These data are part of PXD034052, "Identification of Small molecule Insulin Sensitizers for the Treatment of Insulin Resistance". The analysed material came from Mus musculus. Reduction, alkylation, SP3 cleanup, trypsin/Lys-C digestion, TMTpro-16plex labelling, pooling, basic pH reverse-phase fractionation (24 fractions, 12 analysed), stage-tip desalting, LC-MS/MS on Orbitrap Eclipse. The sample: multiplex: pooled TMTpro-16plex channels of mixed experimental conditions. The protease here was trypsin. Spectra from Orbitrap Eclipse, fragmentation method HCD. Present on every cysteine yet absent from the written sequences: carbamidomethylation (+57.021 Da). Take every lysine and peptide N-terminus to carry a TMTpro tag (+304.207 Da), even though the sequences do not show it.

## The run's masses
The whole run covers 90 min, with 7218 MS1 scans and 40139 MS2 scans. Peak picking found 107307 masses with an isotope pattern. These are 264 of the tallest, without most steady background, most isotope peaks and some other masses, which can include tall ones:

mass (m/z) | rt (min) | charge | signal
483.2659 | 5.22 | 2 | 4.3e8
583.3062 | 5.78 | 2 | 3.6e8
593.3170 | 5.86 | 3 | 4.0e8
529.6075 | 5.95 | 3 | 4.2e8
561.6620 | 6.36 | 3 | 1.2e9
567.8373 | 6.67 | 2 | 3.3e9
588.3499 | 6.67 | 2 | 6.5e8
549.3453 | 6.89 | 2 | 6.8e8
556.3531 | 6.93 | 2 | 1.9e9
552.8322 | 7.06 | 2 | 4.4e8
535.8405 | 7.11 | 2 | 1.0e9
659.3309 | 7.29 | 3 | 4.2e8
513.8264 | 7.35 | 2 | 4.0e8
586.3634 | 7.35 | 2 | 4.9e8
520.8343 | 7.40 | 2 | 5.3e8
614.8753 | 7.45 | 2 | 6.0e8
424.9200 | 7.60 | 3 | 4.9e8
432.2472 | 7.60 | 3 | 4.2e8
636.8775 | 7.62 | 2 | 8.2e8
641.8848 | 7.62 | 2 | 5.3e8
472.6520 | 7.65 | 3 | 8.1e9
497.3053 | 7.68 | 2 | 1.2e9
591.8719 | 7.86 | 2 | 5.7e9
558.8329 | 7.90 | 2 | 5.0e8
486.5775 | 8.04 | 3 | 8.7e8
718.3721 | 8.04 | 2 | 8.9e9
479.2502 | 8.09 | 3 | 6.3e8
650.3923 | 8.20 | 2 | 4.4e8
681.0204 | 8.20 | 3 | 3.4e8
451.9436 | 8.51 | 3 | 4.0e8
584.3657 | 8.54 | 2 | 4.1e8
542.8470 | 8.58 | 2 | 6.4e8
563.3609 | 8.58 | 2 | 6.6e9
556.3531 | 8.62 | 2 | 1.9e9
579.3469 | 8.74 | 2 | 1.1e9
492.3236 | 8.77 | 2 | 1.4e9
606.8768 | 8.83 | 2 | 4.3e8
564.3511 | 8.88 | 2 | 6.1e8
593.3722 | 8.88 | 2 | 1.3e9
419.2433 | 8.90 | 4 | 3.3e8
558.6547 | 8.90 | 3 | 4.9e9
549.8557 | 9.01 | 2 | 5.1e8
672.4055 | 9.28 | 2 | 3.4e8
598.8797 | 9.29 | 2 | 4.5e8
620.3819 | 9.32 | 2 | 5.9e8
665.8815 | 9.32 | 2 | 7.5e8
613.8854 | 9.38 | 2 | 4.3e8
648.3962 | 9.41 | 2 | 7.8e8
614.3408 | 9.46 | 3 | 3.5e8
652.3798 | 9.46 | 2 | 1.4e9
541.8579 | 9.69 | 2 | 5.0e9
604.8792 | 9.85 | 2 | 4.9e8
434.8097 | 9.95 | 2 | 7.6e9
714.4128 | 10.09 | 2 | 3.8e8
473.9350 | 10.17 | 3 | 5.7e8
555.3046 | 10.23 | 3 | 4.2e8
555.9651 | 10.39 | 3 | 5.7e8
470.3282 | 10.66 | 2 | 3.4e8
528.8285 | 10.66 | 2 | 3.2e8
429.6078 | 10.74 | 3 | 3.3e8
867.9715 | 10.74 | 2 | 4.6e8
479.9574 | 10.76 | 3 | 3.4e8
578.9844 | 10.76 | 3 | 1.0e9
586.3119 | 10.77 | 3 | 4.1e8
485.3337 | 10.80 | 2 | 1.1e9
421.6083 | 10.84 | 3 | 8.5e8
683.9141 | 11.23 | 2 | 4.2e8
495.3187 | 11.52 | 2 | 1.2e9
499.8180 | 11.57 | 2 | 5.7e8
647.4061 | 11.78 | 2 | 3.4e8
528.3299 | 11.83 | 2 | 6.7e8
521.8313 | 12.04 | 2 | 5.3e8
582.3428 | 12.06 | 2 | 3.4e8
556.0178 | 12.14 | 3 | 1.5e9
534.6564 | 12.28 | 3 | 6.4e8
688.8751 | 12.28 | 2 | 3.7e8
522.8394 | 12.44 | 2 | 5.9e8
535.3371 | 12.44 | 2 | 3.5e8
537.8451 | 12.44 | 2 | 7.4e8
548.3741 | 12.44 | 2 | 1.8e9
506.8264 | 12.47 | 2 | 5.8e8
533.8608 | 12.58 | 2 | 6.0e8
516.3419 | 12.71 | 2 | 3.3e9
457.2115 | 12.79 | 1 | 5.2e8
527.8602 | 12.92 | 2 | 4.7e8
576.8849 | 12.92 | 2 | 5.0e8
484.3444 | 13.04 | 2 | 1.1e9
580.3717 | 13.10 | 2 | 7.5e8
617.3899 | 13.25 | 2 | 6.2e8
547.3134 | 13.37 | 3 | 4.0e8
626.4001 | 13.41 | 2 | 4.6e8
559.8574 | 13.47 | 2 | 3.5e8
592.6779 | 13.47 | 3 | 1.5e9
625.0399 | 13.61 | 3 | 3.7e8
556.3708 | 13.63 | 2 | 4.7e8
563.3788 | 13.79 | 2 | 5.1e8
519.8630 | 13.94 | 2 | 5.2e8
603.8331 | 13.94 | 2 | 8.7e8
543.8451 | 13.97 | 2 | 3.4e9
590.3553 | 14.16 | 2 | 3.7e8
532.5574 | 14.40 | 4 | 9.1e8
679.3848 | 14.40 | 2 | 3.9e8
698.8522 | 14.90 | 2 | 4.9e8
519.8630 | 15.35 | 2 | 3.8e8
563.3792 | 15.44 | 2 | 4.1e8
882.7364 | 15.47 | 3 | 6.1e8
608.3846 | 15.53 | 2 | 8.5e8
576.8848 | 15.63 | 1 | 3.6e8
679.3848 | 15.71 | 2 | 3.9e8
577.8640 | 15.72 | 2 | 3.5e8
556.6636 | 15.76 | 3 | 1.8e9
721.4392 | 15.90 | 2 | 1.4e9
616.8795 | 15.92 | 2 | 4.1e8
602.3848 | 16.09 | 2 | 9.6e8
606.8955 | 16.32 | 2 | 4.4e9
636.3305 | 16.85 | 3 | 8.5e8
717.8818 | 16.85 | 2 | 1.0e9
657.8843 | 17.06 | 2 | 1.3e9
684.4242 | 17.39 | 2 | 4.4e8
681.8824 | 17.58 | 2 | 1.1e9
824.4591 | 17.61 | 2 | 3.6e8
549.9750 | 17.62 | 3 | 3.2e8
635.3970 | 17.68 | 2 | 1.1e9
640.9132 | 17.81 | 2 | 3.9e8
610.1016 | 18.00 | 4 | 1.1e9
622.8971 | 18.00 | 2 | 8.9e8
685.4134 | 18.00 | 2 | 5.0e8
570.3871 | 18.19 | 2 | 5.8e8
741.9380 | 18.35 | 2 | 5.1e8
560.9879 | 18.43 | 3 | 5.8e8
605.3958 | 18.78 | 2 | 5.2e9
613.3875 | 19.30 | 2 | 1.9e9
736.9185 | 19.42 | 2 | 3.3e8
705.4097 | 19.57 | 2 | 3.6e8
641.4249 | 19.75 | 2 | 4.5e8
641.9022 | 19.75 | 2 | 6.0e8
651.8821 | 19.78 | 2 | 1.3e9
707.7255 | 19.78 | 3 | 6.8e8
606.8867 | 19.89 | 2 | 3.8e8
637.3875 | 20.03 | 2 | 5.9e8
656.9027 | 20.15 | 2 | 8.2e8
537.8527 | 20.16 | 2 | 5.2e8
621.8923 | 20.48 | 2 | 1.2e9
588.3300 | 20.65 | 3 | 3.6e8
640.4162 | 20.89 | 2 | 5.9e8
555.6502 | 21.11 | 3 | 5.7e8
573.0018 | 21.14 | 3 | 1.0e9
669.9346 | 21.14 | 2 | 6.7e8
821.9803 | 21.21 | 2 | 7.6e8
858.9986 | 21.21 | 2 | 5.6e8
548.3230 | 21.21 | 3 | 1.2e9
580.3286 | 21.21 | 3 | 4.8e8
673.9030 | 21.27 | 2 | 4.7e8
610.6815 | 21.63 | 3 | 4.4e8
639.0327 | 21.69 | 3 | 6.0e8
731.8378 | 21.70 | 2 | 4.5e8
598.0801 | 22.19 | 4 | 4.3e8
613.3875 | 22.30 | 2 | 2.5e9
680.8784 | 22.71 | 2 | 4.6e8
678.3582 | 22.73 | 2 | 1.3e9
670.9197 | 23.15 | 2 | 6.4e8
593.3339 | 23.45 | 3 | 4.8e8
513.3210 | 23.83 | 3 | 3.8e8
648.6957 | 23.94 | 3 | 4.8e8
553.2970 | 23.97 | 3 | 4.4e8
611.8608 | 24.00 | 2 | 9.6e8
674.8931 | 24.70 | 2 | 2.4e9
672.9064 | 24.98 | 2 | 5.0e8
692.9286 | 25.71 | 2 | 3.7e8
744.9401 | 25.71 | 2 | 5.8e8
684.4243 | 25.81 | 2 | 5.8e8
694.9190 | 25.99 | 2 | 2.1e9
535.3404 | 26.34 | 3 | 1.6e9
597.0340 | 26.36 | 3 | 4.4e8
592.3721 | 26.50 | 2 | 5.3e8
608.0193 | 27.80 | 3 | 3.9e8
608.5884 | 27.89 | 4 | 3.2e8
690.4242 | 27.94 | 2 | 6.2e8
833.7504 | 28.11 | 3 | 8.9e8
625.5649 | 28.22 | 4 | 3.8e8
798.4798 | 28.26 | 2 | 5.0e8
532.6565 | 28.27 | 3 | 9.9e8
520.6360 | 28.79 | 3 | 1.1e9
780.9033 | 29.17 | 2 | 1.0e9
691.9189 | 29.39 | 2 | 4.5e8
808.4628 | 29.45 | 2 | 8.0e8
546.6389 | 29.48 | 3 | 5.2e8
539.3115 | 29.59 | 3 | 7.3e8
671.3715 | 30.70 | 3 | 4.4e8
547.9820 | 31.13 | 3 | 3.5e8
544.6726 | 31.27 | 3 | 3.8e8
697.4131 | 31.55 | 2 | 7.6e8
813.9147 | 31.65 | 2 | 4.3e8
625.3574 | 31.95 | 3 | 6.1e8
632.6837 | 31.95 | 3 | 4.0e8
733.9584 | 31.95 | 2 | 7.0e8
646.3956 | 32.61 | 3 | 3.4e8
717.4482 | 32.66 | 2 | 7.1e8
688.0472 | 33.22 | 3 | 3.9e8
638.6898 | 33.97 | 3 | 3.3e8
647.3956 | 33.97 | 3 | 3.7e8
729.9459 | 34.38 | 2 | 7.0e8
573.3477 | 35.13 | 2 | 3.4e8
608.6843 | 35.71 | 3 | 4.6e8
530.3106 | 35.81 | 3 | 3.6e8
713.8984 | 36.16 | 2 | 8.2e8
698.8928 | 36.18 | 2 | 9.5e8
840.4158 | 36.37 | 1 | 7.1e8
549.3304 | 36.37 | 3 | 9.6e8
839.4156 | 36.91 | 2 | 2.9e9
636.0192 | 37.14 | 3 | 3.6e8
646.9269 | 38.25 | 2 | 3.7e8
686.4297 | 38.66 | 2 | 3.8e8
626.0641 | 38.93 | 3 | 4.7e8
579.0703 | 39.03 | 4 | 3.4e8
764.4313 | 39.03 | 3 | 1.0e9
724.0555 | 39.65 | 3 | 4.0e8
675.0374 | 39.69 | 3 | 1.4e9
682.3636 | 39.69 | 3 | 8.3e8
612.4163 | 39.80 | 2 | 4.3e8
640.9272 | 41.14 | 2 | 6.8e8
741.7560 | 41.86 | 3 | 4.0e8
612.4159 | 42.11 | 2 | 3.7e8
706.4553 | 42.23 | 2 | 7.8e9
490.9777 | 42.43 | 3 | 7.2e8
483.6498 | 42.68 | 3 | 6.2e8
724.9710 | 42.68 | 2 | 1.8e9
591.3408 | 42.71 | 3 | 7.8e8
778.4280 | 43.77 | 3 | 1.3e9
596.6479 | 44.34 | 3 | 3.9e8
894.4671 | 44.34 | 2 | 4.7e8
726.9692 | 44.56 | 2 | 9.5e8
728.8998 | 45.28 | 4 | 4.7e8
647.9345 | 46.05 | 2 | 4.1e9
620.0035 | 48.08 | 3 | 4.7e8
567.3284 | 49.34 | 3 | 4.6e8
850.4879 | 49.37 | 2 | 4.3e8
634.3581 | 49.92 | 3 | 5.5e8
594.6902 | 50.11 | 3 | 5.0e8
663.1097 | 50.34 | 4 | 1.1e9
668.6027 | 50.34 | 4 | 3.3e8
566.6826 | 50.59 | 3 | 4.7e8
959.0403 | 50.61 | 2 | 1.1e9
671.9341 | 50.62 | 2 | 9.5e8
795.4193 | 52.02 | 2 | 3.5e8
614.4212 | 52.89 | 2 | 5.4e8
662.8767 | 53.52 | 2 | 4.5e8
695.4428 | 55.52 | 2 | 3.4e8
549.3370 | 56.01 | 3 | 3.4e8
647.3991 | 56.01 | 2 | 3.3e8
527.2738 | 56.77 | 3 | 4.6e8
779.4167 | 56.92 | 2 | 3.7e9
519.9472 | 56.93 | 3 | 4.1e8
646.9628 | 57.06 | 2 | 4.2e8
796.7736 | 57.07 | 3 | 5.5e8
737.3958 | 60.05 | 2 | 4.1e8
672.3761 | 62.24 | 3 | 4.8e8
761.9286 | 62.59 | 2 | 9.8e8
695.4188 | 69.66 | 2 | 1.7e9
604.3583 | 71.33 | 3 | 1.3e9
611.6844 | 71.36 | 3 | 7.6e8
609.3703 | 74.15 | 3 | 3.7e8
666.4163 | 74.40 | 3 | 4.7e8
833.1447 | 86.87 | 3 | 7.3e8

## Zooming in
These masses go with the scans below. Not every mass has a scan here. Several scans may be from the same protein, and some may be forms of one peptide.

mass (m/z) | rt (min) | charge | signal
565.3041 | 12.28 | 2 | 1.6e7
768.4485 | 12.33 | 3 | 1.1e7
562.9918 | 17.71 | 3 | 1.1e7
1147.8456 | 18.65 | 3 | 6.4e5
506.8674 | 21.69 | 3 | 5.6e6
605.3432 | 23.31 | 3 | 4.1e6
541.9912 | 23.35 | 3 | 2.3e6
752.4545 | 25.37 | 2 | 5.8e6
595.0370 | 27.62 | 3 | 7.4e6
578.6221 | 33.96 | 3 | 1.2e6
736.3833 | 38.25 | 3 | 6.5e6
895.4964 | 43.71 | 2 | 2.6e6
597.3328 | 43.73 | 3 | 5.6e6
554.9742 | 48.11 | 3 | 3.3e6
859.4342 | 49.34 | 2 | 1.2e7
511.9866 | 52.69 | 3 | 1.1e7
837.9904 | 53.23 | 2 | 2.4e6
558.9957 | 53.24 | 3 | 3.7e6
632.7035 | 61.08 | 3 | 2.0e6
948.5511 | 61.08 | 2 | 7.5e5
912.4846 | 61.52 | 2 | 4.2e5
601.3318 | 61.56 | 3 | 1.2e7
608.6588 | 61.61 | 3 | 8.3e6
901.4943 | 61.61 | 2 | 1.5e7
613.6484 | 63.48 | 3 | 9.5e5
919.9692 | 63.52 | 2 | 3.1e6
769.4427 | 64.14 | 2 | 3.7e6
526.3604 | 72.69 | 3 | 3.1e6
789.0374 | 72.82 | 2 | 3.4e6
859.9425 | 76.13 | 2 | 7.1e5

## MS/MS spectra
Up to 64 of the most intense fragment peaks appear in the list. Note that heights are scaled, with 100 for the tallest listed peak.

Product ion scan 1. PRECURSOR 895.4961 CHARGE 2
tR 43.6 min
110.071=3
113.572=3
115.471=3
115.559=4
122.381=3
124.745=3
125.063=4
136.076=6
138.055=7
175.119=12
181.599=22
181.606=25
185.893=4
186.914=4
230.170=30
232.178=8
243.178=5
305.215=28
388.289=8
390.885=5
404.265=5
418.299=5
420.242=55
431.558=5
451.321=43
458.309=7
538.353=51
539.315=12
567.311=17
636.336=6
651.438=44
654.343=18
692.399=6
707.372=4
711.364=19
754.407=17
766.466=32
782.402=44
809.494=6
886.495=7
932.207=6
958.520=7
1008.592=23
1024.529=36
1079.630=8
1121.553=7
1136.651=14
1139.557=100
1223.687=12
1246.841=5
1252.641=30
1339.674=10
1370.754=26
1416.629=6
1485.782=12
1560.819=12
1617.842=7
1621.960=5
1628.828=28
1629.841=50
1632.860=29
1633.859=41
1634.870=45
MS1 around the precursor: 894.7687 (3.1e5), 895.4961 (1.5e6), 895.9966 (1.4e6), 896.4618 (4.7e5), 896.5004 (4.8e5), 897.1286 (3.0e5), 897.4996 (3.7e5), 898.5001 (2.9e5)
Identified fragments:
1139.557 → b8
420.242 → b1
538.353 → y2
782.402 → b5
651.438 → y3
451.321 → y1
1024.529 → b7
766.466 → y4
1252.641 → b9
305.215 → tag ion
1370.754 → y10
1008.592 → y6
711.364 → b4
654.343 → b3
754.407 → a5
567.311 → b2
1136.651 → y8
539.315 → a2
1223.687 → y9
1339.674 → b10
1079.630 → y7
1121.553 → b8-H2O
886.495 → p-H2O^2
636.336 → b3-H2O
Proposed peptide: DFSGALEDISK, 99%

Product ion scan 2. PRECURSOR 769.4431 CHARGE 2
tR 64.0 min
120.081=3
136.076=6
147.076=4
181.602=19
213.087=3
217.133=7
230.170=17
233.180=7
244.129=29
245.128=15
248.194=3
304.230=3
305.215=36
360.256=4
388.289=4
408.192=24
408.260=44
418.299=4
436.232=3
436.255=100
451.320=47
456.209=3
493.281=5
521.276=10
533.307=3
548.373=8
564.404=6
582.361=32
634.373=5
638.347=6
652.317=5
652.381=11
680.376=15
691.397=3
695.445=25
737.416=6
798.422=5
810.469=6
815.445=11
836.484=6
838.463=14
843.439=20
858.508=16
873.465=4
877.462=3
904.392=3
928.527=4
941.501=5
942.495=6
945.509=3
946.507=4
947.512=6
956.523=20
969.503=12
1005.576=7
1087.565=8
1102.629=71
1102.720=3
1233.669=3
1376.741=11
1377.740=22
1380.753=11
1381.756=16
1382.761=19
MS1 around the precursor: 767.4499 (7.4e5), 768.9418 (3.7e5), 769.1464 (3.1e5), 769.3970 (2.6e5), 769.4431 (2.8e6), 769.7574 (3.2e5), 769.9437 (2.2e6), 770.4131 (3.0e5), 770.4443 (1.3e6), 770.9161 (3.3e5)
Identified fragments:
436.255 → b1
1102.629 → y6
451.320 → y1
408.260 → a1
305.215 → tag ion
582.361 → y2
695.445 → y3
408.192 → internal PFY
956.523 → b5
843.439 → b4
858.508 → y4
245.128 → internal PF
680.376 → b3
815.445 → a4
652.381 → a3
521.276 → internal PFYL
1087.565 → b6
217.133 → internal PF-CO
1005.576 → y5
136.076 → Y immonium
652.317 → internal PFYLM
928.527 → a5
533.307 → b2
120.081 → F immonium
Proposed peptide: MPFYLMK, 99%

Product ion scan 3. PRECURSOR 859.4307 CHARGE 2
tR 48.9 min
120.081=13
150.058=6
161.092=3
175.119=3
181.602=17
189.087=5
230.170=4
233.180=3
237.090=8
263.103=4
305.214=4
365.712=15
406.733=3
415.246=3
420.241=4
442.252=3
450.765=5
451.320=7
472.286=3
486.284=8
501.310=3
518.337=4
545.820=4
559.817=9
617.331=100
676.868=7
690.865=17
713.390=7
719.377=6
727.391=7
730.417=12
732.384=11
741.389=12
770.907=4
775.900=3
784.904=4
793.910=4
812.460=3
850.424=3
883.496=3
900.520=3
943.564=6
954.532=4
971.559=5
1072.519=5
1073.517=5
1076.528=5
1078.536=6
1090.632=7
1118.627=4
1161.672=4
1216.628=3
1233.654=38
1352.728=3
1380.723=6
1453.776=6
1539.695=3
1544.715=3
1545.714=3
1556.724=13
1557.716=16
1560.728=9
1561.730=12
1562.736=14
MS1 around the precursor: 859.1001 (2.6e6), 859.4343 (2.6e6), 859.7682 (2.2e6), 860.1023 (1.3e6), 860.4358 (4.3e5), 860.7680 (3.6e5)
Identified fragments:
617.331 → b9^2
1233.654 → b9
690.865 → b10^2
120.081 → F immonium
730.417 → b4
741.389 → b11^2
732.384 → b11-H2O^2
559.817 → b8^2
237.090 → y2
486.284 → b7^2
713.390 → b4-NH3
1090.632 → a8
150.058 → y1
1380.723 → b10
943.564 → a7
189.087 → internal TS
971.559 → b7
450.765 → b6^2
784.904 → b12^2
1118.627 → b8
518.337 → b2
263.103 → internal FD
954.532 → b7-NH3
305.214 → tag ion
812.460 → b5-NH3
1352.728 → a10
883.496 → b6-NH3
775.900 → b12-H2O^2
442.252 → b6-NH3^2
850.424 → p-H2O^2
900.520 → b6
161.092 → internal TS-CO
1216.628 → b9-NH3
501.310 → b2-NH3
Proposed peptide: GRPDVAAFDFTSM, 99%

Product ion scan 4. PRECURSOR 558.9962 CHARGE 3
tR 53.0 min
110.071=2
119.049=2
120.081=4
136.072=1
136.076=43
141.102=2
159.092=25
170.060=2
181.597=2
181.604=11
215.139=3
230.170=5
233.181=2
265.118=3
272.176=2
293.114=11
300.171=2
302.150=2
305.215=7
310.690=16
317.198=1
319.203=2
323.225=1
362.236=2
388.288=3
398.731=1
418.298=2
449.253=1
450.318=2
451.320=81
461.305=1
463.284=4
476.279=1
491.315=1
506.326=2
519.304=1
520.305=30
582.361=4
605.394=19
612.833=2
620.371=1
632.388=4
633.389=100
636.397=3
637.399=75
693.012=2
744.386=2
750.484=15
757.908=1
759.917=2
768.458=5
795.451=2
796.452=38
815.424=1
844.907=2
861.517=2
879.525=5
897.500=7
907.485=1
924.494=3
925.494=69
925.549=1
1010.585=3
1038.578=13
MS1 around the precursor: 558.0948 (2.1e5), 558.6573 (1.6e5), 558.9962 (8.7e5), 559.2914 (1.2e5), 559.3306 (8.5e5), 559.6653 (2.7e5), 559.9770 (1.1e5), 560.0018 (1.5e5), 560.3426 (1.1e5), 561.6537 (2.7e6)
Identified fragments:
633.389 → b4
451.320 → y1
637.399 → y2
925.494 → b6
136.076 → Y immonium
796.452 → b5
520.305 → b3
159.092 → W immonium
605.394 → a4
310.690 → y2-NH3^2
750.484 → y3
1038.578 → b7
293.114 → internal YE
897.500 → a6
305.215 → tag ion
768.458 → a5
879.525 → y4
463.284 → b2
1010.585 → a7
265.118 → internal YE-CO
362.236 → b1
319.203 → y2^2
861.517 → y4-H2O
272.176 → internal LW-CO
300.171 → internal LW
907.485 → b6-H2O
620.371 → y2-NH3
Proposed peptide: GTGLYELWK, 99%

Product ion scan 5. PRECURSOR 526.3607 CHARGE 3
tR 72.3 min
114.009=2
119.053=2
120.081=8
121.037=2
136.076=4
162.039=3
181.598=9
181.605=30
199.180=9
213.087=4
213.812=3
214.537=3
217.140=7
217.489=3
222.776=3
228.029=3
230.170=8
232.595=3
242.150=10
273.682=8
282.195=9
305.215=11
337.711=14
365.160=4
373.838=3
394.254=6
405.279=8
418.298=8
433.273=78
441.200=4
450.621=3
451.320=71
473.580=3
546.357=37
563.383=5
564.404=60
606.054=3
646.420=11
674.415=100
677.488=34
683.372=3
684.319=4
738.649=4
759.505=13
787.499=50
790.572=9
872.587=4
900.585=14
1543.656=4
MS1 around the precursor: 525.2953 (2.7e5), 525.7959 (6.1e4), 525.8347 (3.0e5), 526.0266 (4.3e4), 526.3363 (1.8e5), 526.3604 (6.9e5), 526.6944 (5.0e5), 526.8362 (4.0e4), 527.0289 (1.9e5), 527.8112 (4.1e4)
Identified fragments:
674.415 → b3
433.273 → b1
451.320 → y1
564.404 → y2
787.499 → b4
546.357 → b2
677.488 → y3
900.585 → b5
759.505 → a4
646.420 → a3
305.215 → tag ion
242.150 → internal LQ
790.572 → y4
405.279 → a1
872.587 → a5
Proposed peptide: QLQLLLLK, 90% / QLQLILLK, 5%

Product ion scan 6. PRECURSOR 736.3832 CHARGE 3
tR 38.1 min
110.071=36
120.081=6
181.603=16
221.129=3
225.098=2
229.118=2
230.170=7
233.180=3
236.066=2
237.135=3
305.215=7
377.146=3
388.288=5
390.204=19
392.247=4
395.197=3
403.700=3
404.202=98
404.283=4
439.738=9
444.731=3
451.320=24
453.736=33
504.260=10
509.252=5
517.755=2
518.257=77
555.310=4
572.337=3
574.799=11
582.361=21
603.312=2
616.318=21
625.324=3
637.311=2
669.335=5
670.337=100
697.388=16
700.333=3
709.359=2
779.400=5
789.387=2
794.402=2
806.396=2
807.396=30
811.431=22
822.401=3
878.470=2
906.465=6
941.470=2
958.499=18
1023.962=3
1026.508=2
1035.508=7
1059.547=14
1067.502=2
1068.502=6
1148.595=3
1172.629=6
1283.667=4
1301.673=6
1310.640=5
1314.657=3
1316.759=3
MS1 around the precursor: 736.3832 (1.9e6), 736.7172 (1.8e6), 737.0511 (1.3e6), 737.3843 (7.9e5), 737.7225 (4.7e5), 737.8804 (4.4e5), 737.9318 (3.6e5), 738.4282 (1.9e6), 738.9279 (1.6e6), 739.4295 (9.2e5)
Identified fragments:
670.337 → b3
404.202 → b4^2
518.257 → b6^2
110.071 → H immonium
453.736 → b5^2
807.396 → b4
451.320 → y1
811.431 → y4
582.361 → y2
616.318 → b8-H2O^2
958.499 → y5
697.388 → y3
1059.547 → y6
574.799 → b7^2
305.215 → tag ion
1035.508 → b6
1301.673 → y8
1172.629 → y7
120.081 → F immonium
906.465 → b5
779.400 → a4
509.252 → b6-H2O^2
555.310 → b2
1283.667 → y8-H2O
392.247 → b1
395.197 → b4-H2O^2
444.731 → b5-H2O^2
377.146 → internal FND
625.324 → b8^2
1148.595 → b7
237.135 → internal HV
229.118 → internal VE
878.470 → a5
789.387 → b4-H2O
941.470 → y5-NH3
794.402 → y4-NH3
Proposed peptide: SYDHVELTFNDMK, 99%

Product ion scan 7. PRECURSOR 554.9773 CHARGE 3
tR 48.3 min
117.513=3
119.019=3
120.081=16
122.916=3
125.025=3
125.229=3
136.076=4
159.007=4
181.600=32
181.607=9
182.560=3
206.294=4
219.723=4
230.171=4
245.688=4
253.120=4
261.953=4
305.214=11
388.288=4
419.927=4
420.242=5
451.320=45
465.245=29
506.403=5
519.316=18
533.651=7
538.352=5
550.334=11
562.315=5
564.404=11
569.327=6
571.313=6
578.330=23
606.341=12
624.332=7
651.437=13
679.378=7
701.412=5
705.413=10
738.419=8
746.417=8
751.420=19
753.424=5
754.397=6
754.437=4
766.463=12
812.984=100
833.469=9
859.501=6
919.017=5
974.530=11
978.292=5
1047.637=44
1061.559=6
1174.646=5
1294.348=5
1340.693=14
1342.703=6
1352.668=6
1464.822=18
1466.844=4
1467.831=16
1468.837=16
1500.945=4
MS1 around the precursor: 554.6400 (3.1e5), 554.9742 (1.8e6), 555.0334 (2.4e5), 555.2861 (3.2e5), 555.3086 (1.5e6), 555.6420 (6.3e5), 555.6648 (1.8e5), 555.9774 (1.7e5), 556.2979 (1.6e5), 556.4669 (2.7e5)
Identified fragments: none
Proposed peptide: none found

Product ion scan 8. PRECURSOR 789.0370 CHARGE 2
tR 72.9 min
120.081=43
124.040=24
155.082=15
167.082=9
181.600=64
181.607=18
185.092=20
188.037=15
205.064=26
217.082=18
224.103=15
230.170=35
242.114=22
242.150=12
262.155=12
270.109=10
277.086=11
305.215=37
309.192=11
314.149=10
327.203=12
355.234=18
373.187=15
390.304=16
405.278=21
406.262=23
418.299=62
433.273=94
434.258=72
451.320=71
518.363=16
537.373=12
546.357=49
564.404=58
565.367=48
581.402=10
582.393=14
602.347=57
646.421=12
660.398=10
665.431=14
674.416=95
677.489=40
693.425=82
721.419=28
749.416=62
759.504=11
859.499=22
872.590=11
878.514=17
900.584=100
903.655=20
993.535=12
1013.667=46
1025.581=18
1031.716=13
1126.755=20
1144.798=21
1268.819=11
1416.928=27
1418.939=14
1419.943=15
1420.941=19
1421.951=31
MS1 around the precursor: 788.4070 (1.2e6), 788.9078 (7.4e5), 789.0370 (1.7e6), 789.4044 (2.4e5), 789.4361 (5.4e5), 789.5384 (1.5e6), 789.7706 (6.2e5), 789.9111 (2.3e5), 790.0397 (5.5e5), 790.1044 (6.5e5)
Same neutral mass as scan 5, at another charge. The peaks in common include scan 5's b1, b2, b3, b5, y1, y2 and y3.
Identified fragments:
900.584 → b5
674.416 → b3
433.273 → b1
451.320 → y1
564.404 → y2
546.357 → b2
1013.667 → b6
677.489 → y3
305.215 → tag ion
1144.798 → y7
405.278 → a1
903.655 → y5
1126.755 → b7
355.234 → internal LQL
518.363 → a2
1031.716 → y6
646.421 → a3
872.590 → a5
Proposed peptide: QLQLLLLK, 90% / QLQLILLK, 5%

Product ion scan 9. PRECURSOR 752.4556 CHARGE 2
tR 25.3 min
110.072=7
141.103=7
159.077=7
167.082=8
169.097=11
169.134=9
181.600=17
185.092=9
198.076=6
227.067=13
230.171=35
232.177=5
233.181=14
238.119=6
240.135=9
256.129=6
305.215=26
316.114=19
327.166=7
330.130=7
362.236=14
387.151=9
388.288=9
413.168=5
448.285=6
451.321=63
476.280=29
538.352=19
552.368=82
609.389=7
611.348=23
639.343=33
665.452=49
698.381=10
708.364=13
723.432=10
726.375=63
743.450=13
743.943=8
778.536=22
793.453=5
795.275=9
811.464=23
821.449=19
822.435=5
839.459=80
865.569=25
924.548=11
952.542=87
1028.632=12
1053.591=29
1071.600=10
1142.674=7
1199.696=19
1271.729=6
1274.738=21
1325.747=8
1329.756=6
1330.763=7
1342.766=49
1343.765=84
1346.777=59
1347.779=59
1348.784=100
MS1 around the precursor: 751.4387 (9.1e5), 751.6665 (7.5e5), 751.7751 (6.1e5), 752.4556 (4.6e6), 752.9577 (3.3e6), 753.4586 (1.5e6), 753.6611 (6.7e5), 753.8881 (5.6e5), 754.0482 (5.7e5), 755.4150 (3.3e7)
Identified fragments:
952.542 → b6
552.368 → y2
839.459 → b5
451.321 → y1
726.375 → b4
665.452 → y3
639.343 → b3
1053.591 → b7
476.280 → b2
305.215 → tag ion
865.569 → y5
611.348 → a3
811.464 → a5
778.536 → y4
821.449 → b5-H2O
362.236 → b1
708.364 → b4-H2O
743.450 → p-H2O^2
1028.632 → y6
924.548 → a6
698.381 → a4
743.943 → p-NH3^2
1142.674 → y7
448.285 → a2
822.435 → b5-NH3
Proposed peptide: GNYSLITK, 99%

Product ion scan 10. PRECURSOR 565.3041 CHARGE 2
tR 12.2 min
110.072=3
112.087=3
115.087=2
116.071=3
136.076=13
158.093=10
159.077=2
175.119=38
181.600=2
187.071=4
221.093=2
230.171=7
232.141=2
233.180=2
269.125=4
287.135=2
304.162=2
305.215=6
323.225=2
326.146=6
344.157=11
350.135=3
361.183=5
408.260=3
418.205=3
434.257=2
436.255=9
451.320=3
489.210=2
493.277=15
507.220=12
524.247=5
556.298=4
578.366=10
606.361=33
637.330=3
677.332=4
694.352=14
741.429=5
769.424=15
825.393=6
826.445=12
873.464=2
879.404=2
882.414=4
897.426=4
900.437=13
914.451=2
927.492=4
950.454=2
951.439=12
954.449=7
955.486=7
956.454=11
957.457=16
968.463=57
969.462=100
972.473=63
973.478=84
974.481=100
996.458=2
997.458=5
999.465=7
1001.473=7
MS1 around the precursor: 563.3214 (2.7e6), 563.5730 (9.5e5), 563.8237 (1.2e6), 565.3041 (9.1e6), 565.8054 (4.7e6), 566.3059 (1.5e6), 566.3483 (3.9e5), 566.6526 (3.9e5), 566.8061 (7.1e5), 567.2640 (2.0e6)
Identified fragments:
175.119 → y1
606.361 → b3
769.424 → b4
493.277 → b2
694.352 → y6
136.076 → Y immonium
826.445 → b5
507.220 → y4-NH3
344.157 → y3-NH3
578.366 → a3
158.093 → y1-NH3
436.255 → b1
955.486 → b6
305.215 → tag ion
524.247 → y4
741.429 → a4
361.183 → y3
927.492 → a6
677.332 → y6-NH3
556.298 → p-H2O^2
408.260 → a1
350.135 → internal YGE
112.087 → R-NH3 immonium
637.330 → y5
287.135 → y2-NH3
304.162 → y2
Proposed peptide: MGLYGER, 99%

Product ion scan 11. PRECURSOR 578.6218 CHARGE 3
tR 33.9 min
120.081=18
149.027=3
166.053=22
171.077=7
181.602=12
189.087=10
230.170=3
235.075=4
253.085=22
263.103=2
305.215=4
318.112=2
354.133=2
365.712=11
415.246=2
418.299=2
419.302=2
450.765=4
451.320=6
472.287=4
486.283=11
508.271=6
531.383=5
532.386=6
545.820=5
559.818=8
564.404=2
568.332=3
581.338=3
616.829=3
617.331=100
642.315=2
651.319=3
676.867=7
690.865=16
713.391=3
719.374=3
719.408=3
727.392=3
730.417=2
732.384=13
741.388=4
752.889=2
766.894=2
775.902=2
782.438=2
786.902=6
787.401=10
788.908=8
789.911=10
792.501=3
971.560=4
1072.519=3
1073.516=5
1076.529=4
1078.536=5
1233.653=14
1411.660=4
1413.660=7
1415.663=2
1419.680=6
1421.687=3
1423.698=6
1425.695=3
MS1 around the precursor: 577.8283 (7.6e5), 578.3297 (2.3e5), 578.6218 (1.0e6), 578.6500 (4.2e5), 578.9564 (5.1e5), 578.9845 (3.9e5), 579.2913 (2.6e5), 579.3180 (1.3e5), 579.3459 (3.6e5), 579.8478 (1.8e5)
Against scan 3, the neutral mass is about 16.00 Da heavier. Recurring here: scan 3's b6^2, b7, b7^2, b8^2, b9, b9^2, b10^2 and b11^2. Moved by the same mass: that scan's y1 to 166.053, y2 to 253.085.
Identified fragments:
617.331 → b9^2
253.085 → y2
166.053 → y1
120.081 → F immonium
690.865 → b10^2
1233.653 → b9
732.384 → b11-H2O^2
365.712 → b4^2
486.283 → b7^2
189.087 → y2-CH4SO
559.818 → b8^2
235.075 → y2-H2O
741.388 → b11^2
450.765 → b6^2
971.560 → b7
305.215 → tag ion
713.391 → b4-NH3
263.103 → internal FD
415.246 → b5^2
775.902 → b12-H2O^2
730.417 → b4
354.133 → y3
Proposed peptide: GRPDVAAFDFTSM[Oxidation], 99%

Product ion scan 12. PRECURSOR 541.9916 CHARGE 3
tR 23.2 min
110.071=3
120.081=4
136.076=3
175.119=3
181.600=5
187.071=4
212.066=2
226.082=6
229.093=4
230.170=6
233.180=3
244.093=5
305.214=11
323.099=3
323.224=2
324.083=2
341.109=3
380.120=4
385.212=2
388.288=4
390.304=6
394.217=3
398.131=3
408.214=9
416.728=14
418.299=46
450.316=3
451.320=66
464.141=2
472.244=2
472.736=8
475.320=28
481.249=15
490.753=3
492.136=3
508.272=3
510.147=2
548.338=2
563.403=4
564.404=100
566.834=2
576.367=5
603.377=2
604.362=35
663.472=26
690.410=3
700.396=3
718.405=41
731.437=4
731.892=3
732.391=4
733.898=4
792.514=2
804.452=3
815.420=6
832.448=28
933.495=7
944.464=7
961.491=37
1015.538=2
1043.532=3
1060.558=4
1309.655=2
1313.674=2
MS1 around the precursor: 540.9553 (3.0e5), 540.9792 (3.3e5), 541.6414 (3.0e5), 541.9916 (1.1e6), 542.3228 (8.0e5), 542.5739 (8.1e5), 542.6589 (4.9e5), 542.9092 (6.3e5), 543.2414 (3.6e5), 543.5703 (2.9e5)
Identified fragments:
564.404 → y2
451.320 → y1
418.299 → b1
718.405 → b4
961.491 → b6
604.362 → b3
832.448 → b5
475.320 → b2
663.472 → y3
305.214 → tag ion
933.495 → a6
944.464 → b6-NH3
815.420 → b5-NH3
390.304 → a1
226.082 → internal EN-H2O
244.093 → internal EN
576.367 → a3
229.093 → internal NN
187.071 → internal GE
1060.558 → b7
690.410 → a4
804.452 → a5
1043.532 → b7-NH3
700.396 → b4-H2O
792.514 → y4
Proposed peptide: LGENNEVLK, 99%

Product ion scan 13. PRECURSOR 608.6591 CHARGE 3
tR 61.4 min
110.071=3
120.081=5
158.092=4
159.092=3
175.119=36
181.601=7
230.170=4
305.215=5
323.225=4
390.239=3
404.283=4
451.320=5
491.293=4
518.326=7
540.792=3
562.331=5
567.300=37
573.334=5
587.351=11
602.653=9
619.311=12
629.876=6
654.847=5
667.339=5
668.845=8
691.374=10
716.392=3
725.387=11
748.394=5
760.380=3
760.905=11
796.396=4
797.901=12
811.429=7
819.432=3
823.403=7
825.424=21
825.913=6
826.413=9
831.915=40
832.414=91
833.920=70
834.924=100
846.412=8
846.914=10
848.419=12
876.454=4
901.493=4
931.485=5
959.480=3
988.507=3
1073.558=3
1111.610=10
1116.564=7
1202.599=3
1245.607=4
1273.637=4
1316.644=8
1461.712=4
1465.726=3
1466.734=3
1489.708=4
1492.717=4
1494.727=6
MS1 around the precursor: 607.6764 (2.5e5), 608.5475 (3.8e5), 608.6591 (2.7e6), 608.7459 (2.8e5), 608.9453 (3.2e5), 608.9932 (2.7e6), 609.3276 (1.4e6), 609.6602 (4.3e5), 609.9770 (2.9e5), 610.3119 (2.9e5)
Identified fragments:
567.300 → y11^2
175.119 → y1
587.351 → y5
691.374 → b3
602.653 → p-H2O^3
1316.644 → y13-NH3
1116.564 → y11-NH3
562.331 → b2
305.215 → tag ion
667.339 → y13^2
931.485 → y8-NH3
748.394 → b4
876.454 → b6
491.293 → b1
1245.607 → y12-NH3
158.092 → y1-NH3
988.507 → y9-NH3
159.092 → W immonium
819.432 → b5
Proposed peptide: WAEGAGPLEVLAER + a sodium ion in place of a proton (+21.982 Da) (site open), 90%

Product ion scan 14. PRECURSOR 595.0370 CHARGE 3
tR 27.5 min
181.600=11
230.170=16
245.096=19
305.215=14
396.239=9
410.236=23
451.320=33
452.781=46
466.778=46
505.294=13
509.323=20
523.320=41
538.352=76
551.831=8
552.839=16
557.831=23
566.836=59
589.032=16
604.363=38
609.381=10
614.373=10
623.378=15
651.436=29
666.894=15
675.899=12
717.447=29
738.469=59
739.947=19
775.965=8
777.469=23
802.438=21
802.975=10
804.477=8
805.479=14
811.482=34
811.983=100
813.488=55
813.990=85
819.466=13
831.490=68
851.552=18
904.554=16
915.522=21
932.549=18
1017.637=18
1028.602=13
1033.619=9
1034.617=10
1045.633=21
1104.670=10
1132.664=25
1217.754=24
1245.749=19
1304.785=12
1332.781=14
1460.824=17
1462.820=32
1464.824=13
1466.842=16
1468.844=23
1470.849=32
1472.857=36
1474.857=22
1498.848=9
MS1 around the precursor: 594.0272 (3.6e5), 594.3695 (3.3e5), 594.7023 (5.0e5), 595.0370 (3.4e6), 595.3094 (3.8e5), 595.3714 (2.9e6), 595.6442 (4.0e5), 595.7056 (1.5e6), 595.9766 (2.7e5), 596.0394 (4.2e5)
Identified fragments:
538.352 → y2
738.469 → y4
566.836 → b7^2
466.778 → b5^2
523.320 → b6^2
451.320 → y1
651.436 → y3
1132.664 → b7
1217.754 → a8
410.236 → b4^2
557.831 → b7-H2O^2
915.522 → b5-NH3
1045.633 → b6
802.438 → b4-NH3
1245.749 → b8
1017.637 → a6
932.549 → b5
851.552 → y5
904.554 → a5
589.032 → p-H2O^3
623.378 → b8^2
666.894 → b9^2
305.215 → tag ion
1332.781 → b9
1028.602 → b6-NH3
819.466 → b4
1304.785 → y9-H2O
1104.670 → a7
614.373 → b8-H2O^2
Proposed peptide: RETQLLSLSK, 99%

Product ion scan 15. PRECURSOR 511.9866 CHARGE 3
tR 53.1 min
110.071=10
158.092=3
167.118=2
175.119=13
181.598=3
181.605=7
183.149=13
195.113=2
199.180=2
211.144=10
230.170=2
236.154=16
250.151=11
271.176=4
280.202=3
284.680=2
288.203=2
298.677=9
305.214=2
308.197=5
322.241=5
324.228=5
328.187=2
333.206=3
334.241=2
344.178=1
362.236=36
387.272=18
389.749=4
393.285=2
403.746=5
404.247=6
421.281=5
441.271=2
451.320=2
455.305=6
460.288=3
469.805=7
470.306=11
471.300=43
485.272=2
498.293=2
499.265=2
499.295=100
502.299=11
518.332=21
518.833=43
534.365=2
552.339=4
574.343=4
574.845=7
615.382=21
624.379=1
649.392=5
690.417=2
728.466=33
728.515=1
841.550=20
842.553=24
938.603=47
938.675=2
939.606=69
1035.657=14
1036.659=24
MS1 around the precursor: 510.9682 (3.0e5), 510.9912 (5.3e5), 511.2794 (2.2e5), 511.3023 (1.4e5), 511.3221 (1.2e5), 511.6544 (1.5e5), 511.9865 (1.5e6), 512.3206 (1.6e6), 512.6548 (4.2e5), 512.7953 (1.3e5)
Identified fragments:
499.295 → b2
938.603 → y8
471.300 → a2
362.236 → b1
728.466 → y6
518.332 → y9^2
615.382 → y5
841.550 → y7
387.272 → y3
1035.657 → y9
183.149 → internal PL-CO
175.119 → y1
250.151 → b2^2
502.299 → y4
110.071 → H immonium
211.144 → internal PL
298.677 → b3^2
469.805 → y8^2
404.247 → b5^2 13C
403.746 → b5^2
421.281 → y7^2
308.197 → y5^2
649.392 → internal PPLLLD
324.228 → internal PLL
271.176 → y2-NH3
574.343 → b8^2
552.339 → internal PLLLD
460.288 → b6^2
158.092 → y1-NH3
334.241 → a1
195.113 → internal PP
167.118 → internal PP-CO
441.271 → internal LLDV
328.187 → internal LDV
305.214 → tag ion
485.272 → y4-NH3
534.365 → internal PPLLL
288.203 → y2
Proposed peptide: GHPPLLLDVLR, 99%

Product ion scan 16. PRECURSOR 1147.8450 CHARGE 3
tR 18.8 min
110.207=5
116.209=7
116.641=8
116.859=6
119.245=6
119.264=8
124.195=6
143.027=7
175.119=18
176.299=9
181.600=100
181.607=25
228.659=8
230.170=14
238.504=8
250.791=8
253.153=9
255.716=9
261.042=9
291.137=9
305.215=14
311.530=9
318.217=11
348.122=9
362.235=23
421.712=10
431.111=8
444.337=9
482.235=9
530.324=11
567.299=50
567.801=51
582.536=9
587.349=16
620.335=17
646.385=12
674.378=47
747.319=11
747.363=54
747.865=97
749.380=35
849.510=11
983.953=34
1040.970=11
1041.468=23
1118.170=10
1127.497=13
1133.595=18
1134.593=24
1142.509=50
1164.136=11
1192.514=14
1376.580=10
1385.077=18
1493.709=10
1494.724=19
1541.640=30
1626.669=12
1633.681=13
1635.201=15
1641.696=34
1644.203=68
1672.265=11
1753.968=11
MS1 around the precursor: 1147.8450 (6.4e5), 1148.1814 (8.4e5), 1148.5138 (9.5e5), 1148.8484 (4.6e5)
Identified fragments:
747.865 → y14^2 13C
747.363 → y14^2
567.801 → y10^2 13C
567.299 → y10^2
674.378 → b5
749.380 → y7
1134.593 → y10 13C
362.235 → b1
1041.468 → y19^2 13C
1494.724 → y14 13C
175.119 → y1
1133.595 → y10
620.335 → y6
587.349 → b4
305.215 → tag ion
646.385 → a5
1040.970 → y19^2
530.324 → b3
1493.709 → y14
Proposed peptide: GPAGSPCEEGDDVEEDGTSDLRDEASSVTR, 90%

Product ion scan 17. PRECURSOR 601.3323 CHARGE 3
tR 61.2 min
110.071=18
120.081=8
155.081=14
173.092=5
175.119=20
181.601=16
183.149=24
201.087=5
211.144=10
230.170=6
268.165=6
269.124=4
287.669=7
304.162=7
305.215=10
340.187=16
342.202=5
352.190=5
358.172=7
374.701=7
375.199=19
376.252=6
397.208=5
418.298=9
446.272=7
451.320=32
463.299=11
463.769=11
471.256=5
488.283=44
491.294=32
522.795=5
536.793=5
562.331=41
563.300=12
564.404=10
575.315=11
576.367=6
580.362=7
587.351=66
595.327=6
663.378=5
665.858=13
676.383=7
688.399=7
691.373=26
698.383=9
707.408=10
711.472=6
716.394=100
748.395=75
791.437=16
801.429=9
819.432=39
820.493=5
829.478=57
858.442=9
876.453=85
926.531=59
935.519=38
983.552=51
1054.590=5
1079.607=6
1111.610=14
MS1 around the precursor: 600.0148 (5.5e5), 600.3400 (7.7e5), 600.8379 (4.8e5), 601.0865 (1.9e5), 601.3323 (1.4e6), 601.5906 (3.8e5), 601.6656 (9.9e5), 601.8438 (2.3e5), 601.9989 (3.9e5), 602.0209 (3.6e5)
Relative to scan 13, the neutral mass is about 21.98 Da lighter. The peaks in common include scan 13's b1, b2, b3, b4, b5, b6, y1 and y5.
Identified fragments:
716.394 → y6
876.453 → b6
748.395 → b4
587.351 → y5
926.531 → y8
829.478 → y7
983.552 → y9
488.283 → y4
562.331 → b2
819.432 → b5
491.294 → b1
691.373 → b3
183.149 → internal PL-CO
175.119 → y1
375.199 → y3
791.437 → a5
340.187 → internal PLE
155.081 → internal GP
1111.610 → y11
463.769 → y8^2
463.299 → a1
211.144 → internal PL
305.215 → tag ion
698.383 → y6-H2O
858.442 → b6-H2O
801.429 → b5-H2O
304.162 → y2
358.172 → y3-NH3
268.165 → internal GPL
595.327 → p-H2O^3
173.092 → internal AE-CO
663.378 → a3
397.208 → internal GPLE
1054.590 → y10
342.202 → internal LEV
471.256 → y4-NH3
201.087 → internal AE
Proposed peptide: WAEGAGPLEVLAER, 99%

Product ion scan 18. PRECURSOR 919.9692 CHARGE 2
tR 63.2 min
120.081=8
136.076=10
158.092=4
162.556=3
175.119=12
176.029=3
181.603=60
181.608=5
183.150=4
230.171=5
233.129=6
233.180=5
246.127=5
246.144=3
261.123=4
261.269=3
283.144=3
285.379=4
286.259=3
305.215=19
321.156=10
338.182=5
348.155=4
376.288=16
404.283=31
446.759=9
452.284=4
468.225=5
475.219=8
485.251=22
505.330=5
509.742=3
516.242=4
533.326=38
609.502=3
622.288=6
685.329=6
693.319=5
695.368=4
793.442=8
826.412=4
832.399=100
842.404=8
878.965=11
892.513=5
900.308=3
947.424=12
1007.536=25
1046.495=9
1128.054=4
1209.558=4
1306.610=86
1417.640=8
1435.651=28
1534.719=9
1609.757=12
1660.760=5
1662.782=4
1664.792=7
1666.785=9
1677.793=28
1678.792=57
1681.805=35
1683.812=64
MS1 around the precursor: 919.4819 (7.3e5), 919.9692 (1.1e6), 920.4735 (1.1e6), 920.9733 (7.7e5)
Identified fragments:
832.399 → y6
1306.610 → y10
533.326 → b2
404.283 → b1
1435.651 → y11
1007.536 → b6
485.251 → y3
305.215 → tag ion
376.288 → a1
947.424 → y7
175.119 → y1
321.156 → y2-NH3
136.076 → Y immonium
1046.495 → y8
793.442 → b4
1417.640 → y11-H2O
120.081 → F immonium
475.219 → internal PYVD
685.329 → y5
622.288 → internal PYVDF
233.129 → internal PY-CO
505.330 → a2
468.225 → y3-NH3
338.182 → y2
892.513 → b5
1209.558 → y9
348.155 → internal FAE
261.123 → internal PY
158.092 → y1-NH3
Proposed peptide: VEPYVDFAEFYR, 99%

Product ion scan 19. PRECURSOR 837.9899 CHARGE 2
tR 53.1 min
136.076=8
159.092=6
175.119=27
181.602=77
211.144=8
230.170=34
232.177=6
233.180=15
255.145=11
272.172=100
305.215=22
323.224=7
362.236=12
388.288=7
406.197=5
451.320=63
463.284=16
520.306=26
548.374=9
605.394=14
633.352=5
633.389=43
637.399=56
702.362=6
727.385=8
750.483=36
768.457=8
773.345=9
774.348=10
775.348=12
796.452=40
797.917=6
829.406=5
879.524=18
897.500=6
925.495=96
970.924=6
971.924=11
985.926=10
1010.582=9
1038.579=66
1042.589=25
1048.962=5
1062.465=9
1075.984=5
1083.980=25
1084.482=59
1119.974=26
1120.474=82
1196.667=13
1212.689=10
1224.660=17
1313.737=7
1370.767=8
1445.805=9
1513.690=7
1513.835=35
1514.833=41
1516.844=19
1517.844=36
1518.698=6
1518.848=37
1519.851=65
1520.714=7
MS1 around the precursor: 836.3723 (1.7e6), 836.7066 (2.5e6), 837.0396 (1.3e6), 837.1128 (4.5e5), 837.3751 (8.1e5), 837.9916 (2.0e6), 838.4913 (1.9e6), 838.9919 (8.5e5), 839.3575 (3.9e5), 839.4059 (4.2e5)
The same neutral mass as scan 4, at another charge and at about the same time. Recurring here: scan 4's b4, b5, b6, b7, y1, y2, y3 and y4.
Identified fragments:
925.495 → b6
1038.579 → b7
451.320 → y1
637.399 → y2
633.389 → b4
796.452 → b5
750.483 → y3
520.306 → b3
1042.589 → y5
305.215 → tag ion
879.524 → y4
1224.660 → b8
463.284 → b2
605.394 → a4
1196.667 → a8
362.236 → b1
1212.689 → y7
1010.582 → a7
136.076 → Y immonium
768.457 → a5
1313.737 → y8
897.500 → a6
159.092 → W immonium
406.197 → internal LYE
Proposed peptide: GTGLYELWK, 99%

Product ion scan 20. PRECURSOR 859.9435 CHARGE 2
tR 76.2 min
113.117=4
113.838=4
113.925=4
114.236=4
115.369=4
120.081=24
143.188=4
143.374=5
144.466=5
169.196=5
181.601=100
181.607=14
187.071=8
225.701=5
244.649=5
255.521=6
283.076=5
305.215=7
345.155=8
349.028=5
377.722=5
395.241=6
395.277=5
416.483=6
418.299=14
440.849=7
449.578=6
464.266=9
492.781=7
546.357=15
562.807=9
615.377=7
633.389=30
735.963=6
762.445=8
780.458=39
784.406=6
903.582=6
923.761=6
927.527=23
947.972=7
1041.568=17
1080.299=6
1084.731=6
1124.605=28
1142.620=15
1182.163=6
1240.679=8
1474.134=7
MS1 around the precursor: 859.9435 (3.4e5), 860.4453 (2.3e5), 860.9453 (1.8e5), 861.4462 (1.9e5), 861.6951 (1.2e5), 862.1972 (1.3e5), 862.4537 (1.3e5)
Identified fragments: none
Proposed peptide: not identified

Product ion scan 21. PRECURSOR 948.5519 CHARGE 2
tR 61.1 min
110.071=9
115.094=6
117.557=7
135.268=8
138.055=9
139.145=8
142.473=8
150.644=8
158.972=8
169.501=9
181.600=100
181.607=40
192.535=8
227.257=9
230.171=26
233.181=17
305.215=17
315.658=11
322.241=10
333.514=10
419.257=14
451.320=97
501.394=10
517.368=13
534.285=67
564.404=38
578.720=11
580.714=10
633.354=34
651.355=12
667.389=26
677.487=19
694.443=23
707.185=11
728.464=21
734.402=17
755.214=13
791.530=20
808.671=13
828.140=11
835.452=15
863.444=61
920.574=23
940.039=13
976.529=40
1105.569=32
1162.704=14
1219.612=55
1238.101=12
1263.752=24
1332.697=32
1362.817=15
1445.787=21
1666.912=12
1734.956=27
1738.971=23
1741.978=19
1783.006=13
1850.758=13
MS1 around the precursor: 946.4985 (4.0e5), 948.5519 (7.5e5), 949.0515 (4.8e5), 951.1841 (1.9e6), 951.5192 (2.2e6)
Identified fragments:
451.320 → y1
534.285 → b2
863.444 → b5
1219.612 → b8
976.529 → b6
564.404 → y2
633.354 → b3
1105.569 → b7
1332.697 → b9
1263.752 → y8
920.574 → y5
1445.787 → b10
791.530 → y4
677.487 → y3
305.215 → tag ion
734.402 → b4
835.452 → a5
1362.817 → y9
419.257 → b1
1162.704 → y7
940.039 → p-NH3^2
Proposed peptide: NDVTELENLIK, 99%

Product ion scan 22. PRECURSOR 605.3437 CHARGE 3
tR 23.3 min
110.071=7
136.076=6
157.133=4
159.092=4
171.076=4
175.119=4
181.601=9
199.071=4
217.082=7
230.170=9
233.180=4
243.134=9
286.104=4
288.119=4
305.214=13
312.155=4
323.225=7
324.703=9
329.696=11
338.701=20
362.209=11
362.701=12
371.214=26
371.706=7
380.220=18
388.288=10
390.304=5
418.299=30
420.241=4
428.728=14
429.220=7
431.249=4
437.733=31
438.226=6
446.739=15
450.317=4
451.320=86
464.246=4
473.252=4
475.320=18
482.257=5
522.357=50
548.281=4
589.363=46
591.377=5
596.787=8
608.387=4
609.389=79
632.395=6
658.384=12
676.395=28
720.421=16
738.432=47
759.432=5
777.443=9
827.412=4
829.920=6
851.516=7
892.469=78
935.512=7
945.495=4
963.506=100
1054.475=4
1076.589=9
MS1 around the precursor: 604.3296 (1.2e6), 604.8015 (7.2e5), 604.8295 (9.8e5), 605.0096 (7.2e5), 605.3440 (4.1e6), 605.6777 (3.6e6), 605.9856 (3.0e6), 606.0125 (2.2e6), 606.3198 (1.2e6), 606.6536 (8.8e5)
Identified fragments:
963.506 → b7
451.320 → y1
609.389 → y3
892.469 → b6
522.357 → y2
738.432 → y4
589.363 → b3
418.299 → b1
676.395 → b4
475.320 → b2
720.421 → y4-H2O
305.214 → tag ion
658.384 → b4-H2O
1076.589 → b8
243.134 → internal LE
777.443 → b5
217.082 → internal TD
935.512 → a7
851.516 → y5
759.432 → b5-H2O
390.304 → a1
591.377 → y3-H2O
199.071 → internal TD-H2O
945.495 → b7-H2O
288.119 → internal TDA
Proposed peptide: LGNSTDALESAK, 99%

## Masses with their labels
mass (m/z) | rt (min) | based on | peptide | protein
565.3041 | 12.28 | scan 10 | MGLYGER | Got2
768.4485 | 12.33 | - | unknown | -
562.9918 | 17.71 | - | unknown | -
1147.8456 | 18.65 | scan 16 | GPAGSPCEEGDDVEEDGTSDLRDEASSVTR | Zc3h18
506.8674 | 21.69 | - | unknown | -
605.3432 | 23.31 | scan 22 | LGNSTDALESAK | Pex11b
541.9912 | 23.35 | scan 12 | LGENNEVLK | Got2
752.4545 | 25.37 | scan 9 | GNYSLITK | Zc3h18
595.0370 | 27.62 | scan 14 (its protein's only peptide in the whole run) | RETQLLSLSK | Tmf1 (rests on one peptide)
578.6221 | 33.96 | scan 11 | GRPDVAAFDFTSM[Oxidation] | Mical1
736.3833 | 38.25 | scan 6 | SYDHVELTFNDMK | Wbp2
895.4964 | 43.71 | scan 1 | DFSGALEDISK | Got2
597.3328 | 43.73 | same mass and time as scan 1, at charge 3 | DFSGALEDISK | Got2
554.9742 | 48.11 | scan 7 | unknown | -
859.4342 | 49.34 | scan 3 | GRPDVAAFDFTSM | Mical1
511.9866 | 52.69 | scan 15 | GHPPLLLDVLR | Pex11b
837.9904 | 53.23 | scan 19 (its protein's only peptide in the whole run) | GTGLYELWK | Elp3 (rests on one peptide)
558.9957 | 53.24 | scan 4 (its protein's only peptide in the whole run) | GTGLYELWK | Elp3 (rests on one peptide)
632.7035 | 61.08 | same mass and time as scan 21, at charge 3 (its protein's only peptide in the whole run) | NDVTELENLIK | Sfr1 (rests on one peptide)
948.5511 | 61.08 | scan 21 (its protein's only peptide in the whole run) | NDVTELENLIK | Sfr1 (rests on one peptide)
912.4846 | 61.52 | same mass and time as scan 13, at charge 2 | WAEGAGPLEVLAER with a sodium ion in place of a proton (+21.982 Da) (unlocalised) | Mical1
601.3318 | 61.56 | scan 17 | WAEGAGPLEVLAER | Mical1
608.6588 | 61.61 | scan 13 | WAEGAGPLEVLAER with a sodium ion in place of a proton (+21.982 Da); the site is not settled | Mical1
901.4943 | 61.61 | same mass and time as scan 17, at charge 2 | WAEGAGPLEVLAER | Mical1
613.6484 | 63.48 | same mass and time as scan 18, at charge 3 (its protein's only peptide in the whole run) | VEPYVDFAEFYR | Tab1 (rests on one peptide)
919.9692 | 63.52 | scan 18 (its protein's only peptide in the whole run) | VEPYVDFAEFYR | Tab1 (rests on one peptide)
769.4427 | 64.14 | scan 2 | MPFYLMK | Wbp2
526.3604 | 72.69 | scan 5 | QLQLLLLK | Mical1 (or a close relative)
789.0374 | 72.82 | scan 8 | QLQLLLLK | Mical1 (or a close relative)
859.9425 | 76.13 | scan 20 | unknown | -

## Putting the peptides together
- Scans 1, 10 and 12: 3 peptides of Aspartate aminotransferase, mitochondrial (Got2, P05202). These scans cover residues 114-122, 190-200 and 281-287 of its 430 residues.
- Scans 2 and 6: 2 peptides of WW domain-binding protein 2 (Wbp2, P97765). These scans cover residues 24-36 and 72-78 of its 261 residues.
- Scans 3, 5, 8, 11, 13 and 17: 3 peptides of [F-actin]-monooxygenase MICAL1 (Mical1, Q8VDP3). These scans cover residues 159-166, 357-369 and 423-436 of its 1048 residues. 1 of the peptides could also come from a close relative.
- Scans 9 and 16: 2 peptides of Zinc finger CCCH domain-containing protein 18 (Zc3h18, Q0P678). These scans cover residues 88-117 and 245-252 of its 948 residues.
- Scans 15 and 22: 2 peptides of Peroxisomal membrane protein 11B (Pex11b, Q9Z210). These scans cover residues 61-72 and 203-213 of its 259 residues.